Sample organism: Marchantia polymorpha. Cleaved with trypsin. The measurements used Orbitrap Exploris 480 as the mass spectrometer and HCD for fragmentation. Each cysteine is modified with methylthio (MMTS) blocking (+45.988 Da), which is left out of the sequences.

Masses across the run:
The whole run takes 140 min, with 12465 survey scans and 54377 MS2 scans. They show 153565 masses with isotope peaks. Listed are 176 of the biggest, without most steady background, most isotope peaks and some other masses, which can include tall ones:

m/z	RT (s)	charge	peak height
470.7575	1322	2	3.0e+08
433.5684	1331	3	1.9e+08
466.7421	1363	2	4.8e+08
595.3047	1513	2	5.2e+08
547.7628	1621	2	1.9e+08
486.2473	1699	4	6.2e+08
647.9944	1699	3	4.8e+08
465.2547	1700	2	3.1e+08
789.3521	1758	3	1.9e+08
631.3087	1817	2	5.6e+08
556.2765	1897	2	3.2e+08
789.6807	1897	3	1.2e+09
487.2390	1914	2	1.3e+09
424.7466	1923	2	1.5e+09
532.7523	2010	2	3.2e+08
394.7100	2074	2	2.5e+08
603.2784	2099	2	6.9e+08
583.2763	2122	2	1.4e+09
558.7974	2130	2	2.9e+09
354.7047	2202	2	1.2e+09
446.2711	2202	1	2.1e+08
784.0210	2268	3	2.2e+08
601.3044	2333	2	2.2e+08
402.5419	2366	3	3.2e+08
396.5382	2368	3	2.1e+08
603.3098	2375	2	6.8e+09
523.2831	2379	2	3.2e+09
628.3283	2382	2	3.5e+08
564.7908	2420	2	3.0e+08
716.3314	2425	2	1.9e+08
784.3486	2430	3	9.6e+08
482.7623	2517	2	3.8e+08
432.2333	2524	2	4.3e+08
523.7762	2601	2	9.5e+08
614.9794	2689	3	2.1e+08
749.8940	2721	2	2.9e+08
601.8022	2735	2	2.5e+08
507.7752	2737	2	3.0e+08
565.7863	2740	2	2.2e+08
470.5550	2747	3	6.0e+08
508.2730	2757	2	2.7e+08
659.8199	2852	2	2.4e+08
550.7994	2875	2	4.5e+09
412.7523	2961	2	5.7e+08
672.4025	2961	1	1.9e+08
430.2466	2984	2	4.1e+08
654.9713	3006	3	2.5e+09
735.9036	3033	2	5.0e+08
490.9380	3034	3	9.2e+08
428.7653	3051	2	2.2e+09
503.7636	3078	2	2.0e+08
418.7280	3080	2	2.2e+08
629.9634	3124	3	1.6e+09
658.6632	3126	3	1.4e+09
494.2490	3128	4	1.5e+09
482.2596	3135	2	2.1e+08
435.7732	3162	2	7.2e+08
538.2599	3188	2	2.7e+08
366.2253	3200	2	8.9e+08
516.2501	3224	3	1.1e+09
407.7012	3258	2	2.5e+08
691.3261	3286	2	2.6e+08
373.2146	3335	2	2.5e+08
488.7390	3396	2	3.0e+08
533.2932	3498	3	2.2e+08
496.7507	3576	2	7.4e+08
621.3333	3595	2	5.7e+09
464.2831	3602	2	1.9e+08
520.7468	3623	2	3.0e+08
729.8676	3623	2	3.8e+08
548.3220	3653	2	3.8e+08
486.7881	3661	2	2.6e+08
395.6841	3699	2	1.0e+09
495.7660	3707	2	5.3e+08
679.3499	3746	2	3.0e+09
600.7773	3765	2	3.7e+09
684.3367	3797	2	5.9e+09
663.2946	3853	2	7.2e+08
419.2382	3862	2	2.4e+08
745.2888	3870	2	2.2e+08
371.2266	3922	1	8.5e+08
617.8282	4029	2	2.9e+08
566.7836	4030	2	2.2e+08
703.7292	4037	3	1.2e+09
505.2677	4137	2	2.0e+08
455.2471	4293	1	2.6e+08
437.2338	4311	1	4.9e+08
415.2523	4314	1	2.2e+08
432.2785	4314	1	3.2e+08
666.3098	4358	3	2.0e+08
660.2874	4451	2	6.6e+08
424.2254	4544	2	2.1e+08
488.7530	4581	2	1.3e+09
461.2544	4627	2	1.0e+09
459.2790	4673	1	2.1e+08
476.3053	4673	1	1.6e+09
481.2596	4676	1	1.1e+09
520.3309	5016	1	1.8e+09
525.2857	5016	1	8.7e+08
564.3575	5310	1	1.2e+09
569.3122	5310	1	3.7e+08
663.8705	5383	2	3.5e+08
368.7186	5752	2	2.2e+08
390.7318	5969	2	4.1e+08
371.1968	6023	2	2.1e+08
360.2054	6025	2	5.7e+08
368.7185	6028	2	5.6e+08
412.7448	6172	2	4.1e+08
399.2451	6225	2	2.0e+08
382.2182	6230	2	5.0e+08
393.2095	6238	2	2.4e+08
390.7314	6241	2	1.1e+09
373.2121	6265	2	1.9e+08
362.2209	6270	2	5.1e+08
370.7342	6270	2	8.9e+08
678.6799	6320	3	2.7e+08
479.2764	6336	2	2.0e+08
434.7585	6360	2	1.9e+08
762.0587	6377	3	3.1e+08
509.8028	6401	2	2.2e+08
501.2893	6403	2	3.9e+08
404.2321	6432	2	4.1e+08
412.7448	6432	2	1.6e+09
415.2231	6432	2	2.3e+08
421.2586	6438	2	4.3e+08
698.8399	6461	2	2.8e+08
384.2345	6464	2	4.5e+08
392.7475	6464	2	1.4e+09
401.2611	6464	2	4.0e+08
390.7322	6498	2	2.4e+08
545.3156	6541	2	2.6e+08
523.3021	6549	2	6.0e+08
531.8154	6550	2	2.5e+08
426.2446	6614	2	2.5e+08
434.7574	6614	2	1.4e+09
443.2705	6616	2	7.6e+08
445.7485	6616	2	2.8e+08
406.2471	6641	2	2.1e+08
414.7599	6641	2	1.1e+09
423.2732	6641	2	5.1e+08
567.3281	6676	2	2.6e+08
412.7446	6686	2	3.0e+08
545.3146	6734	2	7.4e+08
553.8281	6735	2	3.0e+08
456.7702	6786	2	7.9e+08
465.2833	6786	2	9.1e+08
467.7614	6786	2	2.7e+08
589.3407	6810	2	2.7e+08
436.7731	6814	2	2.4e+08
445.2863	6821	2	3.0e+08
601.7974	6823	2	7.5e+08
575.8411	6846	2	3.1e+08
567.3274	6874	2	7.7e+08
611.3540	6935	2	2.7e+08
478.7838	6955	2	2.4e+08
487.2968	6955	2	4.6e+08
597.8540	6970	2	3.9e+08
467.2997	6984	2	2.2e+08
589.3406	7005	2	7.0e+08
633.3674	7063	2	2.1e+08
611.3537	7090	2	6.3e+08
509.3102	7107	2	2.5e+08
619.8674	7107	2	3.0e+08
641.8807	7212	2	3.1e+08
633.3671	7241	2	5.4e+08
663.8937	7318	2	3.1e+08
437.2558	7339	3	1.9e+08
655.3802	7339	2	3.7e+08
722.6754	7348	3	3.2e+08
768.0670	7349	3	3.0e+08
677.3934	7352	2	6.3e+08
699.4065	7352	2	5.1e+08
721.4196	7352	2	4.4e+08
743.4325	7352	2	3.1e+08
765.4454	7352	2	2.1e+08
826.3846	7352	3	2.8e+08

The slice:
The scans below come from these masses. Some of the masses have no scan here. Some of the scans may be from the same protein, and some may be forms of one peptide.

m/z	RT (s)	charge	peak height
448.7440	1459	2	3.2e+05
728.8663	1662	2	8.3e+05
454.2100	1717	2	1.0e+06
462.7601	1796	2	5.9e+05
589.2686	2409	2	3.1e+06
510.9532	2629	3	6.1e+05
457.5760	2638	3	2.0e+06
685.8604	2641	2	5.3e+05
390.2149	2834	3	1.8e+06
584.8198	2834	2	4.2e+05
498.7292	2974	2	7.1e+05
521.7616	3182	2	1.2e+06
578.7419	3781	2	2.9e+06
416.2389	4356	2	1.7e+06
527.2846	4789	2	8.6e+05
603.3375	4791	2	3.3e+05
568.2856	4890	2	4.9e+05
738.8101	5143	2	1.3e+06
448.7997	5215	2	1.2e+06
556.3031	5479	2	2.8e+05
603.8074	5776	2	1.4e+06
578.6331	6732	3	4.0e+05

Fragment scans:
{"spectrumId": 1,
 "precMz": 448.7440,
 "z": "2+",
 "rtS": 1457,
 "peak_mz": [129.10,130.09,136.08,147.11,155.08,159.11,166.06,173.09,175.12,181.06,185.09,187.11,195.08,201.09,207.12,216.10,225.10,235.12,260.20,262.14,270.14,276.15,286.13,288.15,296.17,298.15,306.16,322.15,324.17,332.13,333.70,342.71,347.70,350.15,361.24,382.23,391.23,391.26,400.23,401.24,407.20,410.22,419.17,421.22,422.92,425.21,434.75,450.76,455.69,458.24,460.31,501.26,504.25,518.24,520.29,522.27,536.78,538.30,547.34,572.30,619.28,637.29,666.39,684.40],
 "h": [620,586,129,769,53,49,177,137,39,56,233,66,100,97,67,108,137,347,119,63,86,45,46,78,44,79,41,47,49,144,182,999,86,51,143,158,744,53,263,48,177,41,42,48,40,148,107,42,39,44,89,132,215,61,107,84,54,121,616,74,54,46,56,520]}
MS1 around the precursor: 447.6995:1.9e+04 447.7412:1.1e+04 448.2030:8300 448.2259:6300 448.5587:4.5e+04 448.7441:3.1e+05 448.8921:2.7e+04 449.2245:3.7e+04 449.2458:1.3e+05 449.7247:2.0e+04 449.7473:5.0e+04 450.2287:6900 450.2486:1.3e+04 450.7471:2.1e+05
Labelled peaks:
y1	147.11
y2	260.20
y3	361.24
y4	460.31
y5	547.34
y6	684.40
y6^2+	342.71
y7^2+	391.23
b3	350.15
b6	637.29
y1-H2O	129.10
y1-NH3	130.09
y6-H2O	666.39
y6-H2O^2+	333.70
y7-H2O^2+	382.23
b2-H2O	195.08
b3-H2O	332.13
b4-H2O	419.17
b5-H2O	518.24
b6-H2O	619.28
a2	185.09
a3	322.15
internal-SV-CO	159.11
internal-SV	187.11
internal-PH-CO	207.12
internal-HS	225.10
internal-PH	235.12
internal-SVT-H2O	270.14
internal-SVT	288.15
internal-HSV-H2O	306.16
internal-HSV	324.17
internal-SVTL	401.24
internal-PHSV	421.22
internal-HSVT	425.21
internal-PHSVT	522.27
Peptide: DPHSVTLK
Certainty: 99%
Close rivals: none in contention
Source protein: Lipoxygenase (AXG93_4776s1140, A0A176VTJ9)

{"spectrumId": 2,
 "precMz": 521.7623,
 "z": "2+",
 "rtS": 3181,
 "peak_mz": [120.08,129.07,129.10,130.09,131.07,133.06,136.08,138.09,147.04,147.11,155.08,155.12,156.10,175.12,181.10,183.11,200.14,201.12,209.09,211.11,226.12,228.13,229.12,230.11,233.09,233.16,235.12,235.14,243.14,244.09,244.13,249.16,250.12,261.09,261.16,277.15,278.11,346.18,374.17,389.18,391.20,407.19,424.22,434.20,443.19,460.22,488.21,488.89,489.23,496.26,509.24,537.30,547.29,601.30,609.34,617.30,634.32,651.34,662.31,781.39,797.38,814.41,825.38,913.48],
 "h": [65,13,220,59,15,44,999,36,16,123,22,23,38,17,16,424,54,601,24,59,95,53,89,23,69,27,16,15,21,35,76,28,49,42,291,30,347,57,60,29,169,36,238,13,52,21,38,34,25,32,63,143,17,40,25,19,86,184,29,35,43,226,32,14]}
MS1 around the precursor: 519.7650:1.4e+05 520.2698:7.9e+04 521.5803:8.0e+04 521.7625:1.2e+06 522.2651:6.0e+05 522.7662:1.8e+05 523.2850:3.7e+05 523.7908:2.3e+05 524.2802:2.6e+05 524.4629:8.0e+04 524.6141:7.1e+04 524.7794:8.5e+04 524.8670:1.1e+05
Labelled peaks:
y1	147.11
y2	261.16
y3	424.22
y4	537.30
y5	651.34
y6	814.41
y7	913.48
b2	229.12
y1-H2O	129.10
y1-NH3	130.09
y2-H2O	243.14
y2-NH3	244.13
y3-NH3	407.19
y5-NH3	634.32
y6-NH3	797.38
b2-H2O	211.11
b3-H2O	374.17
b4-H2O	488.21
b5-H2O	601.30
a2	201.12
internal-NL-CO	200.14
internal-NL	228.13
internal-LY-CO	249.16
internal-YN-CO	250.12
internal-LY	277.15
internal-YN	278.11
internal-YNL	391.20
imm Y	136.08
Peptide: EVYNLYNK
Certainty: 99%
Close rivals: none in contention
Source protein: Lipoxygenase (AXG93_4776s1140, A0A176VTJ9)

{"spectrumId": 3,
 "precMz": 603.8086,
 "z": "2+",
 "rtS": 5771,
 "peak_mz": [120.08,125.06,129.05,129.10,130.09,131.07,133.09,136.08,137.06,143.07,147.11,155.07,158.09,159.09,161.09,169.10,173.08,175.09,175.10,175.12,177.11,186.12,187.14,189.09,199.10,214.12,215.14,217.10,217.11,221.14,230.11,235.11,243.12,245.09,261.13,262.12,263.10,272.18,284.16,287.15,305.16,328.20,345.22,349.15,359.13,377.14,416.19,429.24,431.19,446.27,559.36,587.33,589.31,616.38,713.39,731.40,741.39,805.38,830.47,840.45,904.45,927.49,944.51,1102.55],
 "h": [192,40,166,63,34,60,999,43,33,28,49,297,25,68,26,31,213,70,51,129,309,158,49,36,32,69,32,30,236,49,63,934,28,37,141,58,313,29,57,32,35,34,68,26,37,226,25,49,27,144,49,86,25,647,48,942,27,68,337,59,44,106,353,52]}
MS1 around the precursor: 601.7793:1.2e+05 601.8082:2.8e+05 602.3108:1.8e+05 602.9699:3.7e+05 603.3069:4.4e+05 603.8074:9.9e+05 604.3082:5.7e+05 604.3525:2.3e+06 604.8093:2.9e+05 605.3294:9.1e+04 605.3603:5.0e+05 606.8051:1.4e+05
Labelled peaks:
y1	175.12
y3	345.22
y4	446.27
y5	559.36
y6	616.38
y7	731.40
y8	830.47
y9	944.51
b2	263.10
b3	377.14
y1-NH3	158.09
y3-NH3	328.20
y4-NH3	429.24
y7-H2O	713.39
y9-NH3	927.49
b2-H2O	245.09
b3-H2O	359.13
a2	235.11
a3	349.15
internal-NV-CO	186.12
internal-LT-CO	187.14
internal-NV	214.12
internal-LT	215.14
internal-FN	262.12
imm F	120.08
Peptide: DFNVDGLTGLR
Certainty: 99%
Close rivals: none in contention
Source protein: Lipoxygenase (AXG93_4776s1140, A0A176VTJ9)

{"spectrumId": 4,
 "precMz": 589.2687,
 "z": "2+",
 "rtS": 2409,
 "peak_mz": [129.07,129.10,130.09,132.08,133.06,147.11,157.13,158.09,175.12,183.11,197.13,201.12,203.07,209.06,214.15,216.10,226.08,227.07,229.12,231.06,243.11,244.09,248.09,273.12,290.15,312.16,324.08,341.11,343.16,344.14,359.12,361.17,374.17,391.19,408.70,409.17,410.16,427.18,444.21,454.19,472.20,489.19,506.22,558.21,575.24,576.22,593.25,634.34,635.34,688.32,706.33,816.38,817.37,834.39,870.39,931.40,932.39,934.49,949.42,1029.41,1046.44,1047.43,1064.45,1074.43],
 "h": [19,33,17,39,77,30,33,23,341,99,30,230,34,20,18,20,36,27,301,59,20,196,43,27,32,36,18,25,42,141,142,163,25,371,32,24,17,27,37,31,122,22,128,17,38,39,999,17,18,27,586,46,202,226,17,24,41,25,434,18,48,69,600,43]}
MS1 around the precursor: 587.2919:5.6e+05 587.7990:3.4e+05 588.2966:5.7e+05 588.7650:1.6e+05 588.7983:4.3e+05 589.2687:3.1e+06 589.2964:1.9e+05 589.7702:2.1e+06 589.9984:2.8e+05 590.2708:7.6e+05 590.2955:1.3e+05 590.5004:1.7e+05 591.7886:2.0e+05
Labelled peaks:
y1	175.12
y2	290.15
y3	391.19
y4	506.22
y5	593.25
y6	706.33
y7	834.39
y8	949.42
y9	1064.45
b2	229.12
b3	344.14
b4	472.20
y1-NH3	158.09
y2-NH3	273.12
y3-NH3	374.17
y4-NH3	489.19
y5-H2O	575.24
y5-NH3	576.22
y6-H2O	688.32
y7-H2O	816.38
y7-NH3	817.37
y7-H2O^2+	408.70
y8-H2O	931.40
y8-NH3	932.39
y9-H2O	1046.44
y9-NH3	1047.43
b4-H2O	454.19
a2	201.12
a4	444.21
internal-SD	203.07
internal-DQ-CO	216.10
internal-DD	231.06
internal-DQ	244.09
internal-DDQ	359.12
Peptide: IDDQISDTDR
Certainty: 99%
Close rivals: none in contention
Source protein: Lipoxygenase (AXG93_4776s1140, A0A176VTJ9)

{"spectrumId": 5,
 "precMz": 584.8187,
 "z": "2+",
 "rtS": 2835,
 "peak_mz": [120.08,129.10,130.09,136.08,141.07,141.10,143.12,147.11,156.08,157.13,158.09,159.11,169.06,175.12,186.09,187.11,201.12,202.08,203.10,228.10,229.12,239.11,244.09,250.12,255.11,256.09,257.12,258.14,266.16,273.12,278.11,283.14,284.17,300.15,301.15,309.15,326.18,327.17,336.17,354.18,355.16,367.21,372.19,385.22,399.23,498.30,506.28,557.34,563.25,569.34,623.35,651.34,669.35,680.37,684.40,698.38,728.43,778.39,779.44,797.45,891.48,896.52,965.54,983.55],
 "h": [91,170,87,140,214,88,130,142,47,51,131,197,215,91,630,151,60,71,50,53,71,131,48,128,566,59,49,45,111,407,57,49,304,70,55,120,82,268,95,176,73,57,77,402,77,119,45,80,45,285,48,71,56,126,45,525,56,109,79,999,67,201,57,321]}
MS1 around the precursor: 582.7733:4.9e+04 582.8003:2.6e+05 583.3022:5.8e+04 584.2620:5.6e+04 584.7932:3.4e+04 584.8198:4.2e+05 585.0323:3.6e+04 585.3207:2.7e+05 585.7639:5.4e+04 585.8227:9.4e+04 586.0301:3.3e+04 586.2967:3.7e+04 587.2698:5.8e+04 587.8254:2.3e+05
Labelled peaks:
y1	147.11
y2	284.17
y3	385.22
y4	498.30
y5	569.34
y6	698.38
y7	797.45
y7^2+	399.23
y8	896.52
y9	983.55
b2	186.09
b3	273.12
b4	372.19
y1-H2O	129.10
y1-NH3	130.09
y2-H2O	266.16
y3-H2O	367.21
y6-H2O	680.37
y7-H2O	779.44
y9-H2O	965.54
b2-NH3	169.06
b3-H2O	255.11
b3-NH3	256.09
b4-H2O	354.18
b4-NH3	355.16
a2	158.09
internal-SV-CO	159.11
internal-SV	187.11
internal-VE-CO	201.12
internal-NS	202.08
internal-VE	229.12
internal-TH	239.11
internal-NSV-H2O	283.14
internal-VEA	300.15
internal-NSV	301.15
Peptide: ANSVVEAITHK
Certainty: 99%
Close rivals: none in contention
Source protein: V-type proton ATPase subunit C (AXG93_523s1180, A0A176VX99)

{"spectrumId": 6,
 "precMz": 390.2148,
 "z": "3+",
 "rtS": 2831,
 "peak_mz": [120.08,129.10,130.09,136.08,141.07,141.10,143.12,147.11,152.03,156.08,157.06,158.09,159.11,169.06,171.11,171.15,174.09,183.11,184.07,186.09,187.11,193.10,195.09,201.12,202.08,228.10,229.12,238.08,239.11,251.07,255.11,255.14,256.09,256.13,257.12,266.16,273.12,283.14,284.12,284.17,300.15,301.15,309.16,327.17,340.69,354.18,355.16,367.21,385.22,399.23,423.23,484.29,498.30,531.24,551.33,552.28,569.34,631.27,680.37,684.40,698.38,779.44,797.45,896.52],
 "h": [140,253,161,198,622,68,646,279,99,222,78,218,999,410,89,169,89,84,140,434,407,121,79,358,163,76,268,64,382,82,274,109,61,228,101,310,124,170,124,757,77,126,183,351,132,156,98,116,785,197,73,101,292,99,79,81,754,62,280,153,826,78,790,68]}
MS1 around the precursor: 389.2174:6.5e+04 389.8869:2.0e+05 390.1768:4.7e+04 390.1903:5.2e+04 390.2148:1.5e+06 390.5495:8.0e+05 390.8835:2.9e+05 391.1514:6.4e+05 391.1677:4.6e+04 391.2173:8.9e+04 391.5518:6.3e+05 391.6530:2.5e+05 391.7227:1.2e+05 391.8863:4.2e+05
Same neutral mass as scan 5, in a different charge state and at about the same time. Recurring here: that scan's y2, y3, y4, y5, y6, y7, y7^2+ and y8.
Labelled peaks:
y1	147.11
y2	284.17
y3	385.22
y4	498.30
y5	569.34
y6	698.38
y7	797.45
y7^2+	399.23
y8	896.52
b2	186.09
b3	273.12
y1-H2O	129.10
y1-NH3	130.09
y2-H2O	266.16
y3-H2O	367.21
y5-H2O	551.33
y6-H2O	680.37
y6-H2O^2+	340.69
y7-H2O	779.44
b2-NH3	169.06
b3-H2O	255.11
b3-NH3	256.09
b4-H2O	354.18
b4-NH3	355.16
a2	158.09
internal-SV-CO	159.11
internal-NS-CO	174.09
internal-NS-H2O	184.07
internal-SV	187.11
internal-VE-CO	201.12
internal-NS	202.08
internal-VE	229.12
internal-TH	239.11
internal-NSV-H2O	283.14
internal-VEA	300.15
internal-NSV	301.15
internal-AITH	423.23
Peptide: ANSVVEAITHK
Certainty: 99%
Close rivals: none in contention
Source protein: V-type proton ATPase subunit C (AXG93_523s1180, A0A176VX99)

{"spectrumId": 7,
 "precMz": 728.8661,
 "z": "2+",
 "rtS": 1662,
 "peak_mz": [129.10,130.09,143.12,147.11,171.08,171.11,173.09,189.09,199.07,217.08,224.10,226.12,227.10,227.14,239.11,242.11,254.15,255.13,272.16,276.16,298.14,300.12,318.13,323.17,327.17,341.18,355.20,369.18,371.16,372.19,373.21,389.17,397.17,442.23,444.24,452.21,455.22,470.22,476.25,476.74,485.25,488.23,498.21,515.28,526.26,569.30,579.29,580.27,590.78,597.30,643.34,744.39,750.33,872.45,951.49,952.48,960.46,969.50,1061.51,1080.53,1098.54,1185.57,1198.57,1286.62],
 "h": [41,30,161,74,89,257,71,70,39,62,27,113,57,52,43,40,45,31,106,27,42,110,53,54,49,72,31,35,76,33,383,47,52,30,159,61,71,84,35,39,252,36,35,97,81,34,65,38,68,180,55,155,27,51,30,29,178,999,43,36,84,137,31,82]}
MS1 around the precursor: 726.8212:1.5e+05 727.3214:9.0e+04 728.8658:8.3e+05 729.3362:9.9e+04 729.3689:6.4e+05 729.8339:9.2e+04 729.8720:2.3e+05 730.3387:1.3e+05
Labelled peaks:
y1	147.11
y2	276.16
y3	373.21
y4	444.24
y5	515.28
y6	643.34
y7	744.39
y8	872.45
y9	969.50
y9^2+	485.25
y10	1098.54
y11	1185.57
y12	1286.62
b2	171.11
b3	272.16
b5	488.23
y1-H2O	129.10
y1-NH3	130.09
y3-H2O	355.20
y9-H2O	951.49
y9-H2O^2+	476.25
y9-NH3^2+	476.74
y10-H2O	1080.53
b3-H2O	254.15
b4-H2O	341.18
b5-H2O	470.22
a2	143.12
internal-TS-H2O	171.08
internal-AT	173.09
internal-TS	189.09
internal-SE-H2O	199.07
internal-SE	217.08
internal-PQ	226.12
internal-EP	227.10
internal-APE	298.14
internal-TSE-H2O	300.12
internal-TSE	318.13
internal-PQT	327.17
internal-AAPE	369.18
internal-TQAA	372.19
internal-ATSE	389.17
internal-PQTQ	455.22
internal-PQTQA	526.26
internal-PQTQAA	597.30
Peptide: VATSEPQTQAAPEK
Certainty: 99%
Close rivals: none in contention
Source protein: Mg-protoporphyrin IX chelatase (AXG93_698s1030, A0A176VEP4)

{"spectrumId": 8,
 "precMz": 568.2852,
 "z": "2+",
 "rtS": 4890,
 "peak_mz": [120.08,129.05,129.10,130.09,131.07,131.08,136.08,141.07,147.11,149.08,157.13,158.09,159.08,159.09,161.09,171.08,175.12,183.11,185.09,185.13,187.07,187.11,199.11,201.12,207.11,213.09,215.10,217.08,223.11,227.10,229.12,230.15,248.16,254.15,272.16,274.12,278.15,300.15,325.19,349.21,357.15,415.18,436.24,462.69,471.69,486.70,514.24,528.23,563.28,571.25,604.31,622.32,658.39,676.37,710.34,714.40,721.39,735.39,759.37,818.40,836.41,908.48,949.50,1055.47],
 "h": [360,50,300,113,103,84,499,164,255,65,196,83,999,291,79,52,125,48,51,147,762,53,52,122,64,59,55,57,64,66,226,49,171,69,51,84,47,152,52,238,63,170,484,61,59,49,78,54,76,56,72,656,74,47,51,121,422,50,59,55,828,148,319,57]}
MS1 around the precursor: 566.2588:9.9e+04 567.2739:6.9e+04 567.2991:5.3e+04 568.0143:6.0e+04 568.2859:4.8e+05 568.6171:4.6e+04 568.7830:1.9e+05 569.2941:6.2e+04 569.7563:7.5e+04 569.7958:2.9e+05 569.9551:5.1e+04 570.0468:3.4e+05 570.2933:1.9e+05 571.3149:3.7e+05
Labelled peaks:
y1	147.11
y2	248.16
y3	349.21
y4	436.24
y5	622.32
y6	721.39
y7	836.41
y8	949.50
b2	187.07
b3	300.15
b4	415.18
y1-H2O	129.10
y1-NH3	130.09
y2-H2O	230.15
y5-H2O	604.31
y7-H2O	818.40
a2	159.08
a3	272.16
internal-AL-CO	157.13
internal-AL	185.13
internal-DV-CO	187.11
internal-LD-CO	201.12
internal-DV	215.10
internal-LD	229.12
internal-WS	274.12
imm W	159.09
Peptide: DALDVWSTTK
Certainty: 99%
Close rivals: none in contention
Source protein: Lipoxygenase (AXG93_4776s1140, A0A176VTJ9)

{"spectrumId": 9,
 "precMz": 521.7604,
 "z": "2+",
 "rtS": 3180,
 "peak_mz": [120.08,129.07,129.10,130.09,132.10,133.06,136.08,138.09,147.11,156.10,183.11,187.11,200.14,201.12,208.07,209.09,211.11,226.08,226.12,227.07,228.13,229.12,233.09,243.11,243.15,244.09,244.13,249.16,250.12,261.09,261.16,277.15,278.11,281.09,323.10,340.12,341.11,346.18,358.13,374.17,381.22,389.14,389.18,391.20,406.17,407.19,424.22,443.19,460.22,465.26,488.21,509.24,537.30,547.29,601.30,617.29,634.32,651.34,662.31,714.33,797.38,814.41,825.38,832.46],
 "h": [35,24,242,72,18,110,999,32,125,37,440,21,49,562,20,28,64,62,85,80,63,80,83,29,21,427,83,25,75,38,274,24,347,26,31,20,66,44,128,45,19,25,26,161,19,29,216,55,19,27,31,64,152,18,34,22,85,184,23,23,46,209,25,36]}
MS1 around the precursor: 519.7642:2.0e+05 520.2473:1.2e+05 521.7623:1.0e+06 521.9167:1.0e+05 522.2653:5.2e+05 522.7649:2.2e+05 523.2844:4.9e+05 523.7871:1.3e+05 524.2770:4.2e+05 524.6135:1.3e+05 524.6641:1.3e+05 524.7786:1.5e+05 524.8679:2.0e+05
The same precursor as scan 2 and at about the same time. Recurring here: scan 2's b2, y1, y2, y3, y4, y5 and y6.
Labelled peaks:
y1	147.11
y2	261.16
y3	424.22
y4	537.30
y5	651.34
y6	814.41
b2	229.12
y1-H2O	129.10
y1-NH3	130.09
y2-H2O	243.15
y2-NH3	244.13
y3-NH3	407.19
y5-NH3	634.32
y6-NH3	797.38
b2-H2O	211.11
b3-H2O	374.17
b4-H2O	488.21
b5-H2O	601.30
a2	201.12
internal-NL-CO	200.14
internal-NL	228.13
internal-LY-CO	249.16
internal-YN-CO	250.12
internal-LY	277.15
internal-YN	278.11
internal-YNL	391.20
imm Y	136.08
Peptide: EVYNLYNK
Certainty: 99%
Close rivals: none in contention
Source protein: Lipoxygenase (AXG93_4776s1140, A0A176VTJ9)

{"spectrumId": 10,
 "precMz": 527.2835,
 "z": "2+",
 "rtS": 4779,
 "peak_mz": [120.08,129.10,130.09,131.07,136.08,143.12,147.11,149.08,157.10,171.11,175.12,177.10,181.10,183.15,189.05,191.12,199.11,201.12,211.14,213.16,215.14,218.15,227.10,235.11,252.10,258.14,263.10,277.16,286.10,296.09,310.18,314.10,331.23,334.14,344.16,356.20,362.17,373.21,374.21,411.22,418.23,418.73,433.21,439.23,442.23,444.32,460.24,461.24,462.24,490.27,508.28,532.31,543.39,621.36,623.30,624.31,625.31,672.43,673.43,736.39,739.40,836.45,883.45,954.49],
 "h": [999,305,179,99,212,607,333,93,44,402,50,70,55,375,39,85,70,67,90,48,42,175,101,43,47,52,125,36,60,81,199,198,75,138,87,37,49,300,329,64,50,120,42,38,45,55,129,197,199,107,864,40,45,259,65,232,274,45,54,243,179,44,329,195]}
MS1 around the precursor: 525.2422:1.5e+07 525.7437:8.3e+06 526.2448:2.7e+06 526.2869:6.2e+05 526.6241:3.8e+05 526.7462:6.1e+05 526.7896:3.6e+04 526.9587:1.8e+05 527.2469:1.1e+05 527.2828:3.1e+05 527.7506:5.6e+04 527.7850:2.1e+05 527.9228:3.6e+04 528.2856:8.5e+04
Labelled peaks:
y1	147.11
y2	310.18
y3	411.22
y4	508.28
y5	621.36
y6	736.39
y7	883.45
y7^2+	442.23
y8	954.49
b2	171.11
b4	433.21
y1-H2O	129.10
y1-NH3	130.09
y4-H2O	490.27
a2	143.12
internal-PT-H2O	181.10
internal-IP-CO	183.15
internal-PT	199.11
internal-IP	211.14
internal-FD-CO	235.11
internal-FD	263.10
internal-AFD	334.14
internal-PTY-H2O	344.16
internal-PTY	362.17
imm F	120.08
imm Y	136.08
Peptide: VAFDIPTYK
Certainty: 99%
Close rivals: none in contention
Source protein: V-type proton ATPase subunit C (AXG93_523s1180, A0A176VX99)
Apparently also in the isolation window: KKAEDEGFEVLIAK (3+, m/z 526.29): y2 218.15, y3 331.23, y4 444.32, y5 543.39, y6 672.43

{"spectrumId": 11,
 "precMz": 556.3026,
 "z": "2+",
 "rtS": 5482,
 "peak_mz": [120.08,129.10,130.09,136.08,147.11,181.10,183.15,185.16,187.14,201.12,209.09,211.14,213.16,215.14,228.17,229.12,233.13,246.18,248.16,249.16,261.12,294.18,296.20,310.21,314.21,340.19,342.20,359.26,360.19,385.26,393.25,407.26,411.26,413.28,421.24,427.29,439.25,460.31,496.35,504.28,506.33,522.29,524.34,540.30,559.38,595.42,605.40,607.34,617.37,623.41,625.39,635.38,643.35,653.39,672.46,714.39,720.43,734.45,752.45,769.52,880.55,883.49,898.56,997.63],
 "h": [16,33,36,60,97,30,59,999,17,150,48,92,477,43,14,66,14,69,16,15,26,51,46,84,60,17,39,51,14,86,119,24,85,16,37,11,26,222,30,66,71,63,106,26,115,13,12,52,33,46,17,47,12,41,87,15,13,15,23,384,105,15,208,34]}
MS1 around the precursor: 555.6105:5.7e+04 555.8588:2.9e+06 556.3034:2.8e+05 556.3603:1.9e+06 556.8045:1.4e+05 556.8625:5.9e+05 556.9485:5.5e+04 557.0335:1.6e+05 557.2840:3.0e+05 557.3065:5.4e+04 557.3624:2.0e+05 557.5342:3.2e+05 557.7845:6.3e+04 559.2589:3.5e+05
Labelled peaks:
y1	147.11
y2	248.16
y5	607.34
y6	720.43
y7	883.49
b2	229.12
y1-H2O	129.10
y1-NH3	130.09
a2	201.12
imm Y	136.08
Peptide: DIYLPYVTK
Certainty: 90%
Close rivals: none in contention
Source protein: Lipoxygenase (AXG93_4776s1140, A0A176VTJ9)
Apparently also in the isolation window: LVEPLVTLVK (2+, m/z 555.86): b2 213.16, y2 246.18, b3 342.20, y3 359.26, b4 439.25, y4 460.31, y5 559.38, y6 672.46, b7 752.45, y7 769.52, y8 898.56, y9 997.63

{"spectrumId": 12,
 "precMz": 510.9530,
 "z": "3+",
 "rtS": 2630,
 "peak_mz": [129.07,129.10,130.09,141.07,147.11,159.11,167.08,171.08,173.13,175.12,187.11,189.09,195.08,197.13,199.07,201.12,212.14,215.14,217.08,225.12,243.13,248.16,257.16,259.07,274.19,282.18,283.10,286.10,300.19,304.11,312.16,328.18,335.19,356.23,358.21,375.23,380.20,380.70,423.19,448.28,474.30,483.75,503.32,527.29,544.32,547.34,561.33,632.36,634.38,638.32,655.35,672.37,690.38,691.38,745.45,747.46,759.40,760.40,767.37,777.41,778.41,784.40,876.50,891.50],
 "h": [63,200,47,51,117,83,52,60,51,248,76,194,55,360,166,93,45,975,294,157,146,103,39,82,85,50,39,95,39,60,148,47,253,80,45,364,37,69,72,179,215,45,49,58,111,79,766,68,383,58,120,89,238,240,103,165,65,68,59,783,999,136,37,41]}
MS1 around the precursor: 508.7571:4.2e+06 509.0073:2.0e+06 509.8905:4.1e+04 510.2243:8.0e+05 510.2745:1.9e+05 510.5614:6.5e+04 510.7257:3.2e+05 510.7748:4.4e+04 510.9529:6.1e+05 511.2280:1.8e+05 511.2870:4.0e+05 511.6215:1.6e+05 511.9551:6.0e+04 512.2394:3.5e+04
Labelled peaks:
y1	147.11
y2	248.16
y3	335.19
y4	448.28
y5	547.34
y6	634.38
y7	747.46
y8	876.50
b3	356.23
b5	527.29
b6	655.35
b6^2+	328.18
b7	784.40
y1-H2O	129.10
y1-NH3	130.09
b6-NH3	638.32
b7-NH3	767.37
b9-H2O^2+	483.75
Peptide: KVQGNQELSVISTK
Certainty: 99%
Close rivals: none in contention
Source protein: Mg-protoporphyrin IX chelatase (AXG93_698s1030, A0A176VEP4)
Apparently also in the isolation window: ELSESVTVR (2+, m/z 510.27): y1 175.12, b2 243.13, y2 274.19, y3 375.23, y4 474.30, y5 561.33, y6 690.38, y7 777.41

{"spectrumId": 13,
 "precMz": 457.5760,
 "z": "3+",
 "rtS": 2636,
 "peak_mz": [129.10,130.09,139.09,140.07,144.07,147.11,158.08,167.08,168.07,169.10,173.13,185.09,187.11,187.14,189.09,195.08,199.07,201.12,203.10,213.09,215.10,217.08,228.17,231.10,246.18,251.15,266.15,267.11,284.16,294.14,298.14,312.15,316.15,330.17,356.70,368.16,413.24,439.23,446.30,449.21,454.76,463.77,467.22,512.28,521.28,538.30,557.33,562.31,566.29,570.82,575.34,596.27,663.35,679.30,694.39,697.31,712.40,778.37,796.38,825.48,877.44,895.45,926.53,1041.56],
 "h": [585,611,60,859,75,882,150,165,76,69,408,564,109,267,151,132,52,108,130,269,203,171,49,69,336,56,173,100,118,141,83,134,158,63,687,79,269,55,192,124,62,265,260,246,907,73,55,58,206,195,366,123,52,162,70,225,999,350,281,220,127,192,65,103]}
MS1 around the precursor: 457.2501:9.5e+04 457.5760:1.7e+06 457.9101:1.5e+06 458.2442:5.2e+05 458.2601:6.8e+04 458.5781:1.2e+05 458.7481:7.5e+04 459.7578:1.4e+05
Labelled peaks:
y1	147.11
y2	246.18
y3^2+	173.13
y4	446.30
y5	575.34
y6	712.40
y6^2+	356.70
y7	825.48
y7^2+	413.24
y8	926.53
y8^2+	463.77
y9	1041.56
y9^2+	521.28
y10^2+	570.82
b2	231.10
b3	330.17
b7	796.38
y1-H2O	129.10
y1-NH3	130.09
y2-H2O	228.17
y5-H2O	557.33
y6-H2O	694.39
y8-H2O^2+	454.76
y9-H2O^2+	512.28
b2-H2O	213.09
b3-H2O	312.15
b7-H2O	778.37
a2	203.10
internal-VD-CO	187.11
internal-DT-CO	189.09
internal-DT-H2O	199.07
internal-TV	201.12
internal-VD	215.10
internal-DT	217.08
internal-IH	251.15
internal-HE	267.11
internal-TVD-H2O	298.14
internal-TVD	316.15
internal-HET	368.16
internal-DTIH	467.22
Peptide: ETVDTIHETVVK
Certainty: 99%
Close rivals: none in contention
Source protein: V-type proton ATPase subunit C (AXG93_523s1180, A0A176VX99)

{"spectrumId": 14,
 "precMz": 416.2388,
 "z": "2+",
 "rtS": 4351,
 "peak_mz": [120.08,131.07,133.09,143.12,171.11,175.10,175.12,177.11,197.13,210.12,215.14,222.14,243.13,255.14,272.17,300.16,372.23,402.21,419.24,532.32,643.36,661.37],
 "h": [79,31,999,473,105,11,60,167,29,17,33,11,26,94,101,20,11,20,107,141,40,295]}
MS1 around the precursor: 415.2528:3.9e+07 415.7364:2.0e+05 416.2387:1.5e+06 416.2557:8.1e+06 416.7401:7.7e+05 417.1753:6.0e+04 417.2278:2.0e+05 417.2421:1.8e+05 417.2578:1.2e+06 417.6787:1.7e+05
Labelled peaks:
y1	175.12
y2	272.17
y3	419.24
y4	532.32
y5	661.37
b2	171.11
b3	300.16
y2-NH3	255.14
y3-NH3	402.21
y5-H2O	643.36
a2	143.12
internal-IE-CO	215.14
internal-IE	243.13
imm F	120.08
Peptide: GIEIFPR
Certainty: 98%
Close rivals: none in contention
Source protein: Lipoxygenase (AXG93_4776s1140, A0A176VTJ9)

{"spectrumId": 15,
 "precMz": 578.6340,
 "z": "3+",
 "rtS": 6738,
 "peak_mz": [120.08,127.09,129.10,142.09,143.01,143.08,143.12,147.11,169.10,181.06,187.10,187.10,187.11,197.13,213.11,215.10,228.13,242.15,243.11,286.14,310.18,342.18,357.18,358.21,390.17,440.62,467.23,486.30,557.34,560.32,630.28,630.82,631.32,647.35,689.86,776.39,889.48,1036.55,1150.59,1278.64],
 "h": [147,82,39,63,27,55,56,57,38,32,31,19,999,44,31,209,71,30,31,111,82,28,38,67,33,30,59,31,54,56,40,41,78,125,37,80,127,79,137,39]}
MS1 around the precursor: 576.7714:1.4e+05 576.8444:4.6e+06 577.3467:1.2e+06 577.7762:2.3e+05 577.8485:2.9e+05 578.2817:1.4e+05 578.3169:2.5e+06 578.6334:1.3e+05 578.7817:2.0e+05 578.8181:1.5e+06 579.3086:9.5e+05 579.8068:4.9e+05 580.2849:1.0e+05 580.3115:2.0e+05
Labelled peaks:
y1	147.11
y2	310.18
y4	560.32
y5	647.35
y6	776.39
y7	889.48
y8	1036.55
y9	1150.59
y10	1278.64
b2	215.10
b3	286.14
b4	357.18
y1-H2O	129.10
y10-H2O^2+	630.82
y10-NH3^2+	631.32
a2	187.11
internal-AA	143.08
internal-VQ	228.13
internal-VAA	242.15
internal-QN	243.11
internal-VQN	342.18
internal-QNF	390.17
internal-LESH	467.23
imm F	120.08
Peptide: DVAAVQNFLESHLYK
Certainty: 99%
Close rivals: none in contention
Source protein: Lipoxygenase (AXG93_4776s1140, A0A176VTJ9)

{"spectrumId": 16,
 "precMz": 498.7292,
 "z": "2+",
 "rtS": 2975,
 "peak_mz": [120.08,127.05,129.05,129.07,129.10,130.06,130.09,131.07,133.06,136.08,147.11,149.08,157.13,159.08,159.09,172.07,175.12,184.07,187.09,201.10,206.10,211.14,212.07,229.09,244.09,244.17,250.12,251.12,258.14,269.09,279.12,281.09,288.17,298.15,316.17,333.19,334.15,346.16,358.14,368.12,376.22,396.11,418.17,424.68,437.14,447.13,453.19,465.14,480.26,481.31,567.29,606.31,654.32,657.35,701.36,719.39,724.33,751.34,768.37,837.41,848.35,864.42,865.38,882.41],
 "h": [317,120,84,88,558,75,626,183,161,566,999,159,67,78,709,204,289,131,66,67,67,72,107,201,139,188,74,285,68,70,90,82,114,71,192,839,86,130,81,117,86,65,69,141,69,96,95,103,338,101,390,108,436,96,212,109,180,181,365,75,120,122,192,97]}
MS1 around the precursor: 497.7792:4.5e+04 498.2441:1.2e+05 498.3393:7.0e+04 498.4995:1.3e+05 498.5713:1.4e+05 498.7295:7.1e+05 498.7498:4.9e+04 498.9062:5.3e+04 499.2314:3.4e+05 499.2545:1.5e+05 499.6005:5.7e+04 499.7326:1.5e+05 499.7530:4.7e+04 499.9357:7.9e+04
Labelled peaks:
y1	147.11
y2	333.19
y3	480.26
y4	567.29
y5	654.32
y6	768.37
y7	882.41
b3	229.09
y1-H2O	129.10
y1-NH3	130.09
y2-NH3	316.17
y6-NH3	751.34
y7-NH3	865.38
b3-NH3	212.07
a3	201.10
internal-GN	172.07
internal-FW	334.15
imm F	120.08
imm W	159.09
Peptide: GGNNSSFWK
Certainty: 99%
Close rivals: none in contention
Source protein: V-type proton ATPase subunit C (AXG93_523s1180, A0A176VX99)

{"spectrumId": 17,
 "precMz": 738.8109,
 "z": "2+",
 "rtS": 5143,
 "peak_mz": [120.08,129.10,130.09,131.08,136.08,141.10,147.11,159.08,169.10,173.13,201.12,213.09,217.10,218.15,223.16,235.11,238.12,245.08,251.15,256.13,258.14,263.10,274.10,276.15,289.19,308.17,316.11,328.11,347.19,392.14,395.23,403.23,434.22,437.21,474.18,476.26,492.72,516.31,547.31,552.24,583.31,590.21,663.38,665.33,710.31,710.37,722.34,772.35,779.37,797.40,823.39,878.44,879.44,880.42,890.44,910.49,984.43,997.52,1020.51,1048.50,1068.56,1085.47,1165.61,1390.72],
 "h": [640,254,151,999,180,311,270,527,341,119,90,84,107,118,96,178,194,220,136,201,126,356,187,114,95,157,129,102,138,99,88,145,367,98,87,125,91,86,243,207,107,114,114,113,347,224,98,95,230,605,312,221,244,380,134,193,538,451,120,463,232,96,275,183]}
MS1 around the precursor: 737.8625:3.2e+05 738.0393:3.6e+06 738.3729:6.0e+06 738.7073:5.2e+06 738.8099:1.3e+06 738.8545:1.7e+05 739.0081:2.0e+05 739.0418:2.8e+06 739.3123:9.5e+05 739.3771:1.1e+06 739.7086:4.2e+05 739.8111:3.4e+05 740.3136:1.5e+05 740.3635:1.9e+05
Labelled peaks:
y1	147.11
y3	395.23
y6	772.35
y8	984.43
y8^2+	492.72
y9	1085.47
b2	263.10
b3	392.14
y1-H2O	129.10
y1-NH3	130.09
a2	235.11
imm F	120.08
Peptide: FDETPDDFDTFK
Certainty: 99%
Close rivals: none in contention
Source protein: Lipoxygenase (AXG93_4776s1140, A0A176VTJ9)
Apparently also in the isolation window: LGEHNIDVLEGNEQFINAAK (3+, m/z 737.70): y2 218.15, y3 289.19, y4 403.23, b4 437.21, y5 516.31, y6 663.38, b7 779.37, b8 878.44

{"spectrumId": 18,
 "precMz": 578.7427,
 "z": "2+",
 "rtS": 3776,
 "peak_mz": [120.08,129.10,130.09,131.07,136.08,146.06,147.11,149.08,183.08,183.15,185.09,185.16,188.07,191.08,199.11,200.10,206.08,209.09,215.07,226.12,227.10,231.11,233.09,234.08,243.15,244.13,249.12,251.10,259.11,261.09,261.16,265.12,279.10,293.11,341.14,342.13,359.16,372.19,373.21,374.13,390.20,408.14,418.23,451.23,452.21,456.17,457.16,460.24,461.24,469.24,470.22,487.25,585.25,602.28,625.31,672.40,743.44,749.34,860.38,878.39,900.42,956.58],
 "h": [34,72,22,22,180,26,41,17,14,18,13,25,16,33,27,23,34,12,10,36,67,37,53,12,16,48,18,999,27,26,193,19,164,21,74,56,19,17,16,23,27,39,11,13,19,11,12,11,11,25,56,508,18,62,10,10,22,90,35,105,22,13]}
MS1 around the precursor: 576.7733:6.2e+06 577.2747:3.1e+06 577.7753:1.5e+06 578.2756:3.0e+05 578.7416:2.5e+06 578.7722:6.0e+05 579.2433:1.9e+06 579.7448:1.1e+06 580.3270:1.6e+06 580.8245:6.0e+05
Labelled peaks:
y1	147.11
y2	261.16
y3	390.20
y4	487.25
y4^2+	244.13
y5	602.28
y6	749.34
y7	878.39
b2	279.10
b3	408.14
y1-H2O	129.10
y1-NH3	130.09
y2-H2O	243.15
y3-H2O	372.19
y4-H2O	469.24
y4-NH3	470.22
y5-NH3	585.25
y7-H2O	860.38
b2-H2O	261.09
a2	251.10
internal-PE-CO	199.11
internal-PE-H2O	209.09
internal-PE	227.10
internal-YE-CO	265.12
internal-YE	293.11
internal-PEN	341.14
internal-DPE	342.13
internal-DPEN	456.17
imm F	120.08
imm Y	136.08
Peptide: DYEFDPENK
Certainty: 99%
Close rivals: none in contention
Source protein: V-type proton ATPase subunit C (AXG93_523s1180, A0A176VX99)

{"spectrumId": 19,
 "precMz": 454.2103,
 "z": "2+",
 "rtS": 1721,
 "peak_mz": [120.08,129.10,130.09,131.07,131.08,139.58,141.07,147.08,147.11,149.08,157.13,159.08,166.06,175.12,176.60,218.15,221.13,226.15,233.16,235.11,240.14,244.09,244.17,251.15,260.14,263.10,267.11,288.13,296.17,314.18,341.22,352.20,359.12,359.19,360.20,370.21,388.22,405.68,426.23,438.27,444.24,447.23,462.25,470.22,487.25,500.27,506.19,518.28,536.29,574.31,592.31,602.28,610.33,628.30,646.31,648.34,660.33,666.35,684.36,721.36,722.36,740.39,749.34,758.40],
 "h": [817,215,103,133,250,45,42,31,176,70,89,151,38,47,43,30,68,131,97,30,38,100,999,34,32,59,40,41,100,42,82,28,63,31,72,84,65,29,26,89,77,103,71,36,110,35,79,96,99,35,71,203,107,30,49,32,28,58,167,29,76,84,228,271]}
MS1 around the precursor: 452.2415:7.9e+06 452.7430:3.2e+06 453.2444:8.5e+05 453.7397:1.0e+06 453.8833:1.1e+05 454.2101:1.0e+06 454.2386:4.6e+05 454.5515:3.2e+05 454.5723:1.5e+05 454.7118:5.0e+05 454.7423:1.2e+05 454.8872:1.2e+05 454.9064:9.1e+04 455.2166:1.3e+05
Labelled peaks:
y1	147.11
y2	244.17
y3	359.19
y4	487.25
y5	602.28
y6	749.34
b2	159.08
y1-H2O	129.10
y1-NH3	130.09
y2-H2O	226.15
y4-NH3	470.22
b2-H2O	141.07
b3-H2O	288.13
a2	131.08
internal-FD-CO	235.11
internal-DQ	244.09
internal-FD	263.10
internal-DQD	359.12
internal-FDQD	506.19
imm F	120.08
Peptide: GTFDQDPK
Certainty: 99%
Close rivals: none in contention
Source protein: Mg-protoporphyrin IX chelatase (AXG93_698s1030, A0A176VEP4)

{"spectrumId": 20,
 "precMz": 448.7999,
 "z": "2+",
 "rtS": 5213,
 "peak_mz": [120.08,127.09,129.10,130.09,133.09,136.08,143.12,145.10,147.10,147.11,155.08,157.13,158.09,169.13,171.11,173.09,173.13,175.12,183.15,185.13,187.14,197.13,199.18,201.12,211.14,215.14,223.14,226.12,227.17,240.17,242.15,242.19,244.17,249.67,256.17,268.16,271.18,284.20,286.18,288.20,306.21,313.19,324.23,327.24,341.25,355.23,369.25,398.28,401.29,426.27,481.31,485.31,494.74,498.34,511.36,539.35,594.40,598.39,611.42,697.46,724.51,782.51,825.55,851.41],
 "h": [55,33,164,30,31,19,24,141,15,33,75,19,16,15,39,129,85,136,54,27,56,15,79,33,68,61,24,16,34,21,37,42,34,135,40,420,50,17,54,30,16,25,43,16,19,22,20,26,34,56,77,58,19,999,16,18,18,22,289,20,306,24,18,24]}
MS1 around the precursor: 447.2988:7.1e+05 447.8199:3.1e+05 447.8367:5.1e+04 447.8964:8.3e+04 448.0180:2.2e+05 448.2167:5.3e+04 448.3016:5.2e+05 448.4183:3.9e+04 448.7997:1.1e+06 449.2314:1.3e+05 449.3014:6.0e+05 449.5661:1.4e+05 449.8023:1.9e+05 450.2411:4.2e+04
Labelled peaks:
y1	175.12
y2	288.20
y3	401.29
y4	498.34
y4^2+	249.67
y5	611.42
y5^2+	306.21
y6	724.51
y7	825.55
b2	173.09
b3	286.18
y1-NH3	158.09
y2-NH3	271.18
y4-NH3	481.31
y5-NH3	594.40
b2-H2O	155.08
b3-H2O	268.16
a2	145.10
internal-LP-CO	183.15
internal-TL-CO	187.14
internal-TL-H2O	197.13
internal-LL-CO	199.18
internal-LP	211.14
internal-TL	215.14
internal-LL	227.17
internal-LLP	324.23
Peptide: ATLLPILR
Certainty: 99%
Close rivals: none in contention
Source protein: Lipoxygenase (AXG93_4776s1140, A0A176VTJ9)

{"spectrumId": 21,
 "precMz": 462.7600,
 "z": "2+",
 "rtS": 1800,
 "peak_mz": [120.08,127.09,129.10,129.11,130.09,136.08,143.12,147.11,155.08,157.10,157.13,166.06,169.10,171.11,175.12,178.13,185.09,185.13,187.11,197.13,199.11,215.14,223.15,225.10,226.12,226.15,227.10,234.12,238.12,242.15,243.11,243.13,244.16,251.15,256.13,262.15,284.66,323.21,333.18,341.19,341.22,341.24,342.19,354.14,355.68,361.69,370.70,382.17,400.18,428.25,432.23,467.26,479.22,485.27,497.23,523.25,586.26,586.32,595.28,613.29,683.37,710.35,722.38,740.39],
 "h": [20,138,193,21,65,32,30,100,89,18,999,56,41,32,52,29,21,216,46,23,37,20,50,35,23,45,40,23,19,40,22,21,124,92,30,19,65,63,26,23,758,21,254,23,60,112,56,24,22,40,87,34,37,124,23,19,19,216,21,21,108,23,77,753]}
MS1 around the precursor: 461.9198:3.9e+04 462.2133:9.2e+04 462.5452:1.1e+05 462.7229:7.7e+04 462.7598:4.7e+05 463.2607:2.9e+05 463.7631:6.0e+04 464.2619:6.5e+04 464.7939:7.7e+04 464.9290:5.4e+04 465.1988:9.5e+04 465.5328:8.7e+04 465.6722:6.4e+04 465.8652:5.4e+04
Labelled peaks:
y1	147.11
y2	244.16
y3	341.22
y4	428.25
y5	485.27
y6	586.32
y7	683.37
y7^2+	342.19
y8	740.39
y8^2+	370.70
b2	185.13
b3	242.15
y1-H2O	129.10
y1-NH3	130.09
y2-H2O	226.15
y3-H2O	323.21
y5-H2O	467.26
y6-H2O^2+	284.66
y7-H2O^2+	333.18
y8-H2O	722.38
y8-H2O^2+	361.69
a2	157.13
internal-GP-CO	127.09
internal-IG-CO	143.12
internal-GP	155.08
internal-SP-CO	157.10
internal-IG	171.11
internal-SP	185.09
internal-PT	199.11
internal-GPT-H2O	238.12
internal-GPT	256.13
Peptide: AIGPTGSPPK
Certainty: 99%
Close rivals: none in contention
Source protein: Lipoxygenase (AXG93_4776s1140, A0A176VTJ9)

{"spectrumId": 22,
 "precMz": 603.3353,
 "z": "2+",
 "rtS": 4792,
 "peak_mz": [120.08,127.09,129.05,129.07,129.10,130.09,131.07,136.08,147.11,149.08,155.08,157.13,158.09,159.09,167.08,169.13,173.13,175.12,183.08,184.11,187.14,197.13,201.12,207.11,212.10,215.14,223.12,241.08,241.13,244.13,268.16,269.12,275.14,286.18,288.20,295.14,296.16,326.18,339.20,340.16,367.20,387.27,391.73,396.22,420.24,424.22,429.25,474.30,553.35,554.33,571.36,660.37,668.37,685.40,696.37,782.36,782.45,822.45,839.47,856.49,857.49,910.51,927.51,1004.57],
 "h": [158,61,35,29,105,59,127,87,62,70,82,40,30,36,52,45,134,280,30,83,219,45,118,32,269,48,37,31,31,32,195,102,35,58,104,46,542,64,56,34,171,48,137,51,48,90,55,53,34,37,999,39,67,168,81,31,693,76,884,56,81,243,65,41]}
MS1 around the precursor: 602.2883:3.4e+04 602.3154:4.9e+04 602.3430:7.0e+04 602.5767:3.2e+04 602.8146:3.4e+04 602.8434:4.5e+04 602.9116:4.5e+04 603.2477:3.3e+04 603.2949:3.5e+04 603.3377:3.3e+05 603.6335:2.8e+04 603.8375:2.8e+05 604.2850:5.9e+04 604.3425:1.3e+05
Labelled peaks:
y1	175.12
y2	288.20
y3	387.27
y4	474.30
y5	571.36
y6	685.40
y7	782.45
y7^2+	391.73
y8	839.47
y8^2+	420.24
y9	910.51
b2	183.08
b3	296.16
b4	367.20
b5	424.22
y1-NH3	158.09
y5-H2O	553.35
y5-NH3	554.33
y6-NH3	668.37
y8-NH3	822.45
a2	155.08
a3	268.16
a4	339.20
a5	396.22
internal-AG	129.07
internal-PN-CO	184.11
internal-PN	212.10
internal-GPN	269.12
internal-AGPN	340.16
Peptide: (-17.03)-QALAGPNPSVIR
Certainty: 99%
Close rivals: none in contention
Source protein: Lipoxygenase (AXG93_4776s1140, A0A176VTJ9)

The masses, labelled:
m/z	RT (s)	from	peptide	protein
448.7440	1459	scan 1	DPHSVTLK	Lipoxygenase (A0A176VTJ9)
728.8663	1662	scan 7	VATSEPQTQAAPEK	Mg-protoporphyrin IX chelatase (A0A176VEP4)
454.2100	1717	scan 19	GTFDQDPK	Mg-protoporphyrin IX chelatase (A0A176VEP4)
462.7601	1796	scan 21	AIGPTGSPPK	Lipoxygenase (A0A176VTJ9)
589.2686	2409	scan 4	IDDQISDTDR	Lipoxygenase (A0A176VTJ9)
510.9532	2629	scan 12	KVQGNQELSVISTK	Mg-protoporphyrin IX chelatase (A0A176VEP4)
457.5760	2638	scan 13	ETVDTIHETVVK	V-type proton ATPase subunit C (A0A176VX99)
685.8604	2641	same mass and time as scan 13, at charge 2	ETVDTIHETVVK	V-type proton ATPase subunit C (A0A176VX99)
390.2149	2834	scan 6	ANSVVEAITHK	V-type proton ATPase subunit C (A0A176VX99)
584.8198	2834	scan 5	ANSVVEAITHK	V-type proton ATPase subunit C (A0A176VX99)
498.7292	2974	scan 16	GGNNSSFWK	V-type proton ATPase subunit C (A0A176VX99)
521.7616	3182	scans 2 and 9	EVYNLYNK	Lipoxygenase (A0A176VTJ9)
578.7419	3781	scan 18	DYEFDPENK	V-type proton ATPase subunit C (A0A176VX99)
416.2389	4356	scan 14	GIEIFPR	Lipoxygenase (A0A176VTJ9)
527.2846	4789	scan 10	VAFDIPTYK	V-type proton ATPase subunit C (A0A176VX99)
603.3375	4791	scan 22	(-17.03)-QALAGPNPSVIR	Lipoxygenase (A0A176VTJ9)
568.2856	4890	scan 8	DALDVWSTTK	Lipoxygenase (A0A176VTJ9)
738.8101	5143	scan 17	FDETPDDFDTFK	Lipoxygenase (A0A176VTJ9)
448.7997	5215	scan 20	ATLLPILR	Lipoxygenase (A0A176VTJ9)
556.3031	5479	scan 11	DIYLPYVTK	Lipoxygenase (A0A176VTJ9)
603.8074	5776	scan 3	DFNVDGLTGLR	Lipoxygenase (A0A176VTJ9)
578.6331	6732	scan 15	DVAAVQNFLESHLYK	Lipoxygenase (A0A176VTJ9)

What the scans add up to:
- Scans 1, 2, 3, 4, 8, 9, 11, 14, 15, 17, 20, 21 and 22: 12 peptides of Lipoxygenase (AXG93_4776s1140, A0A176VTJ9). These scans cover residues 96-103, 111-120, 228-237, 347-365, 368-394, 404-418, 455-466, 521-529 and 730-739 of its 955 residues.
- Scans 5, 6, 10, 13, 16 and 18: 5 peptides of V-type proton ATPase subunit C (AXG93_523s1180, A0A176VX99). These scans cover residues 30-38, 62-72, 120-131, 249-257 and 341-349 of its 446 residues.
- Scans 7, 12 and 19: 3 peptides of Mg-protoporphyrin IX chelatase (AXG93_698s1030, A0A176VEP4). These scans cover residues 71-84, 171-184 and 313-320 of its 438 residues.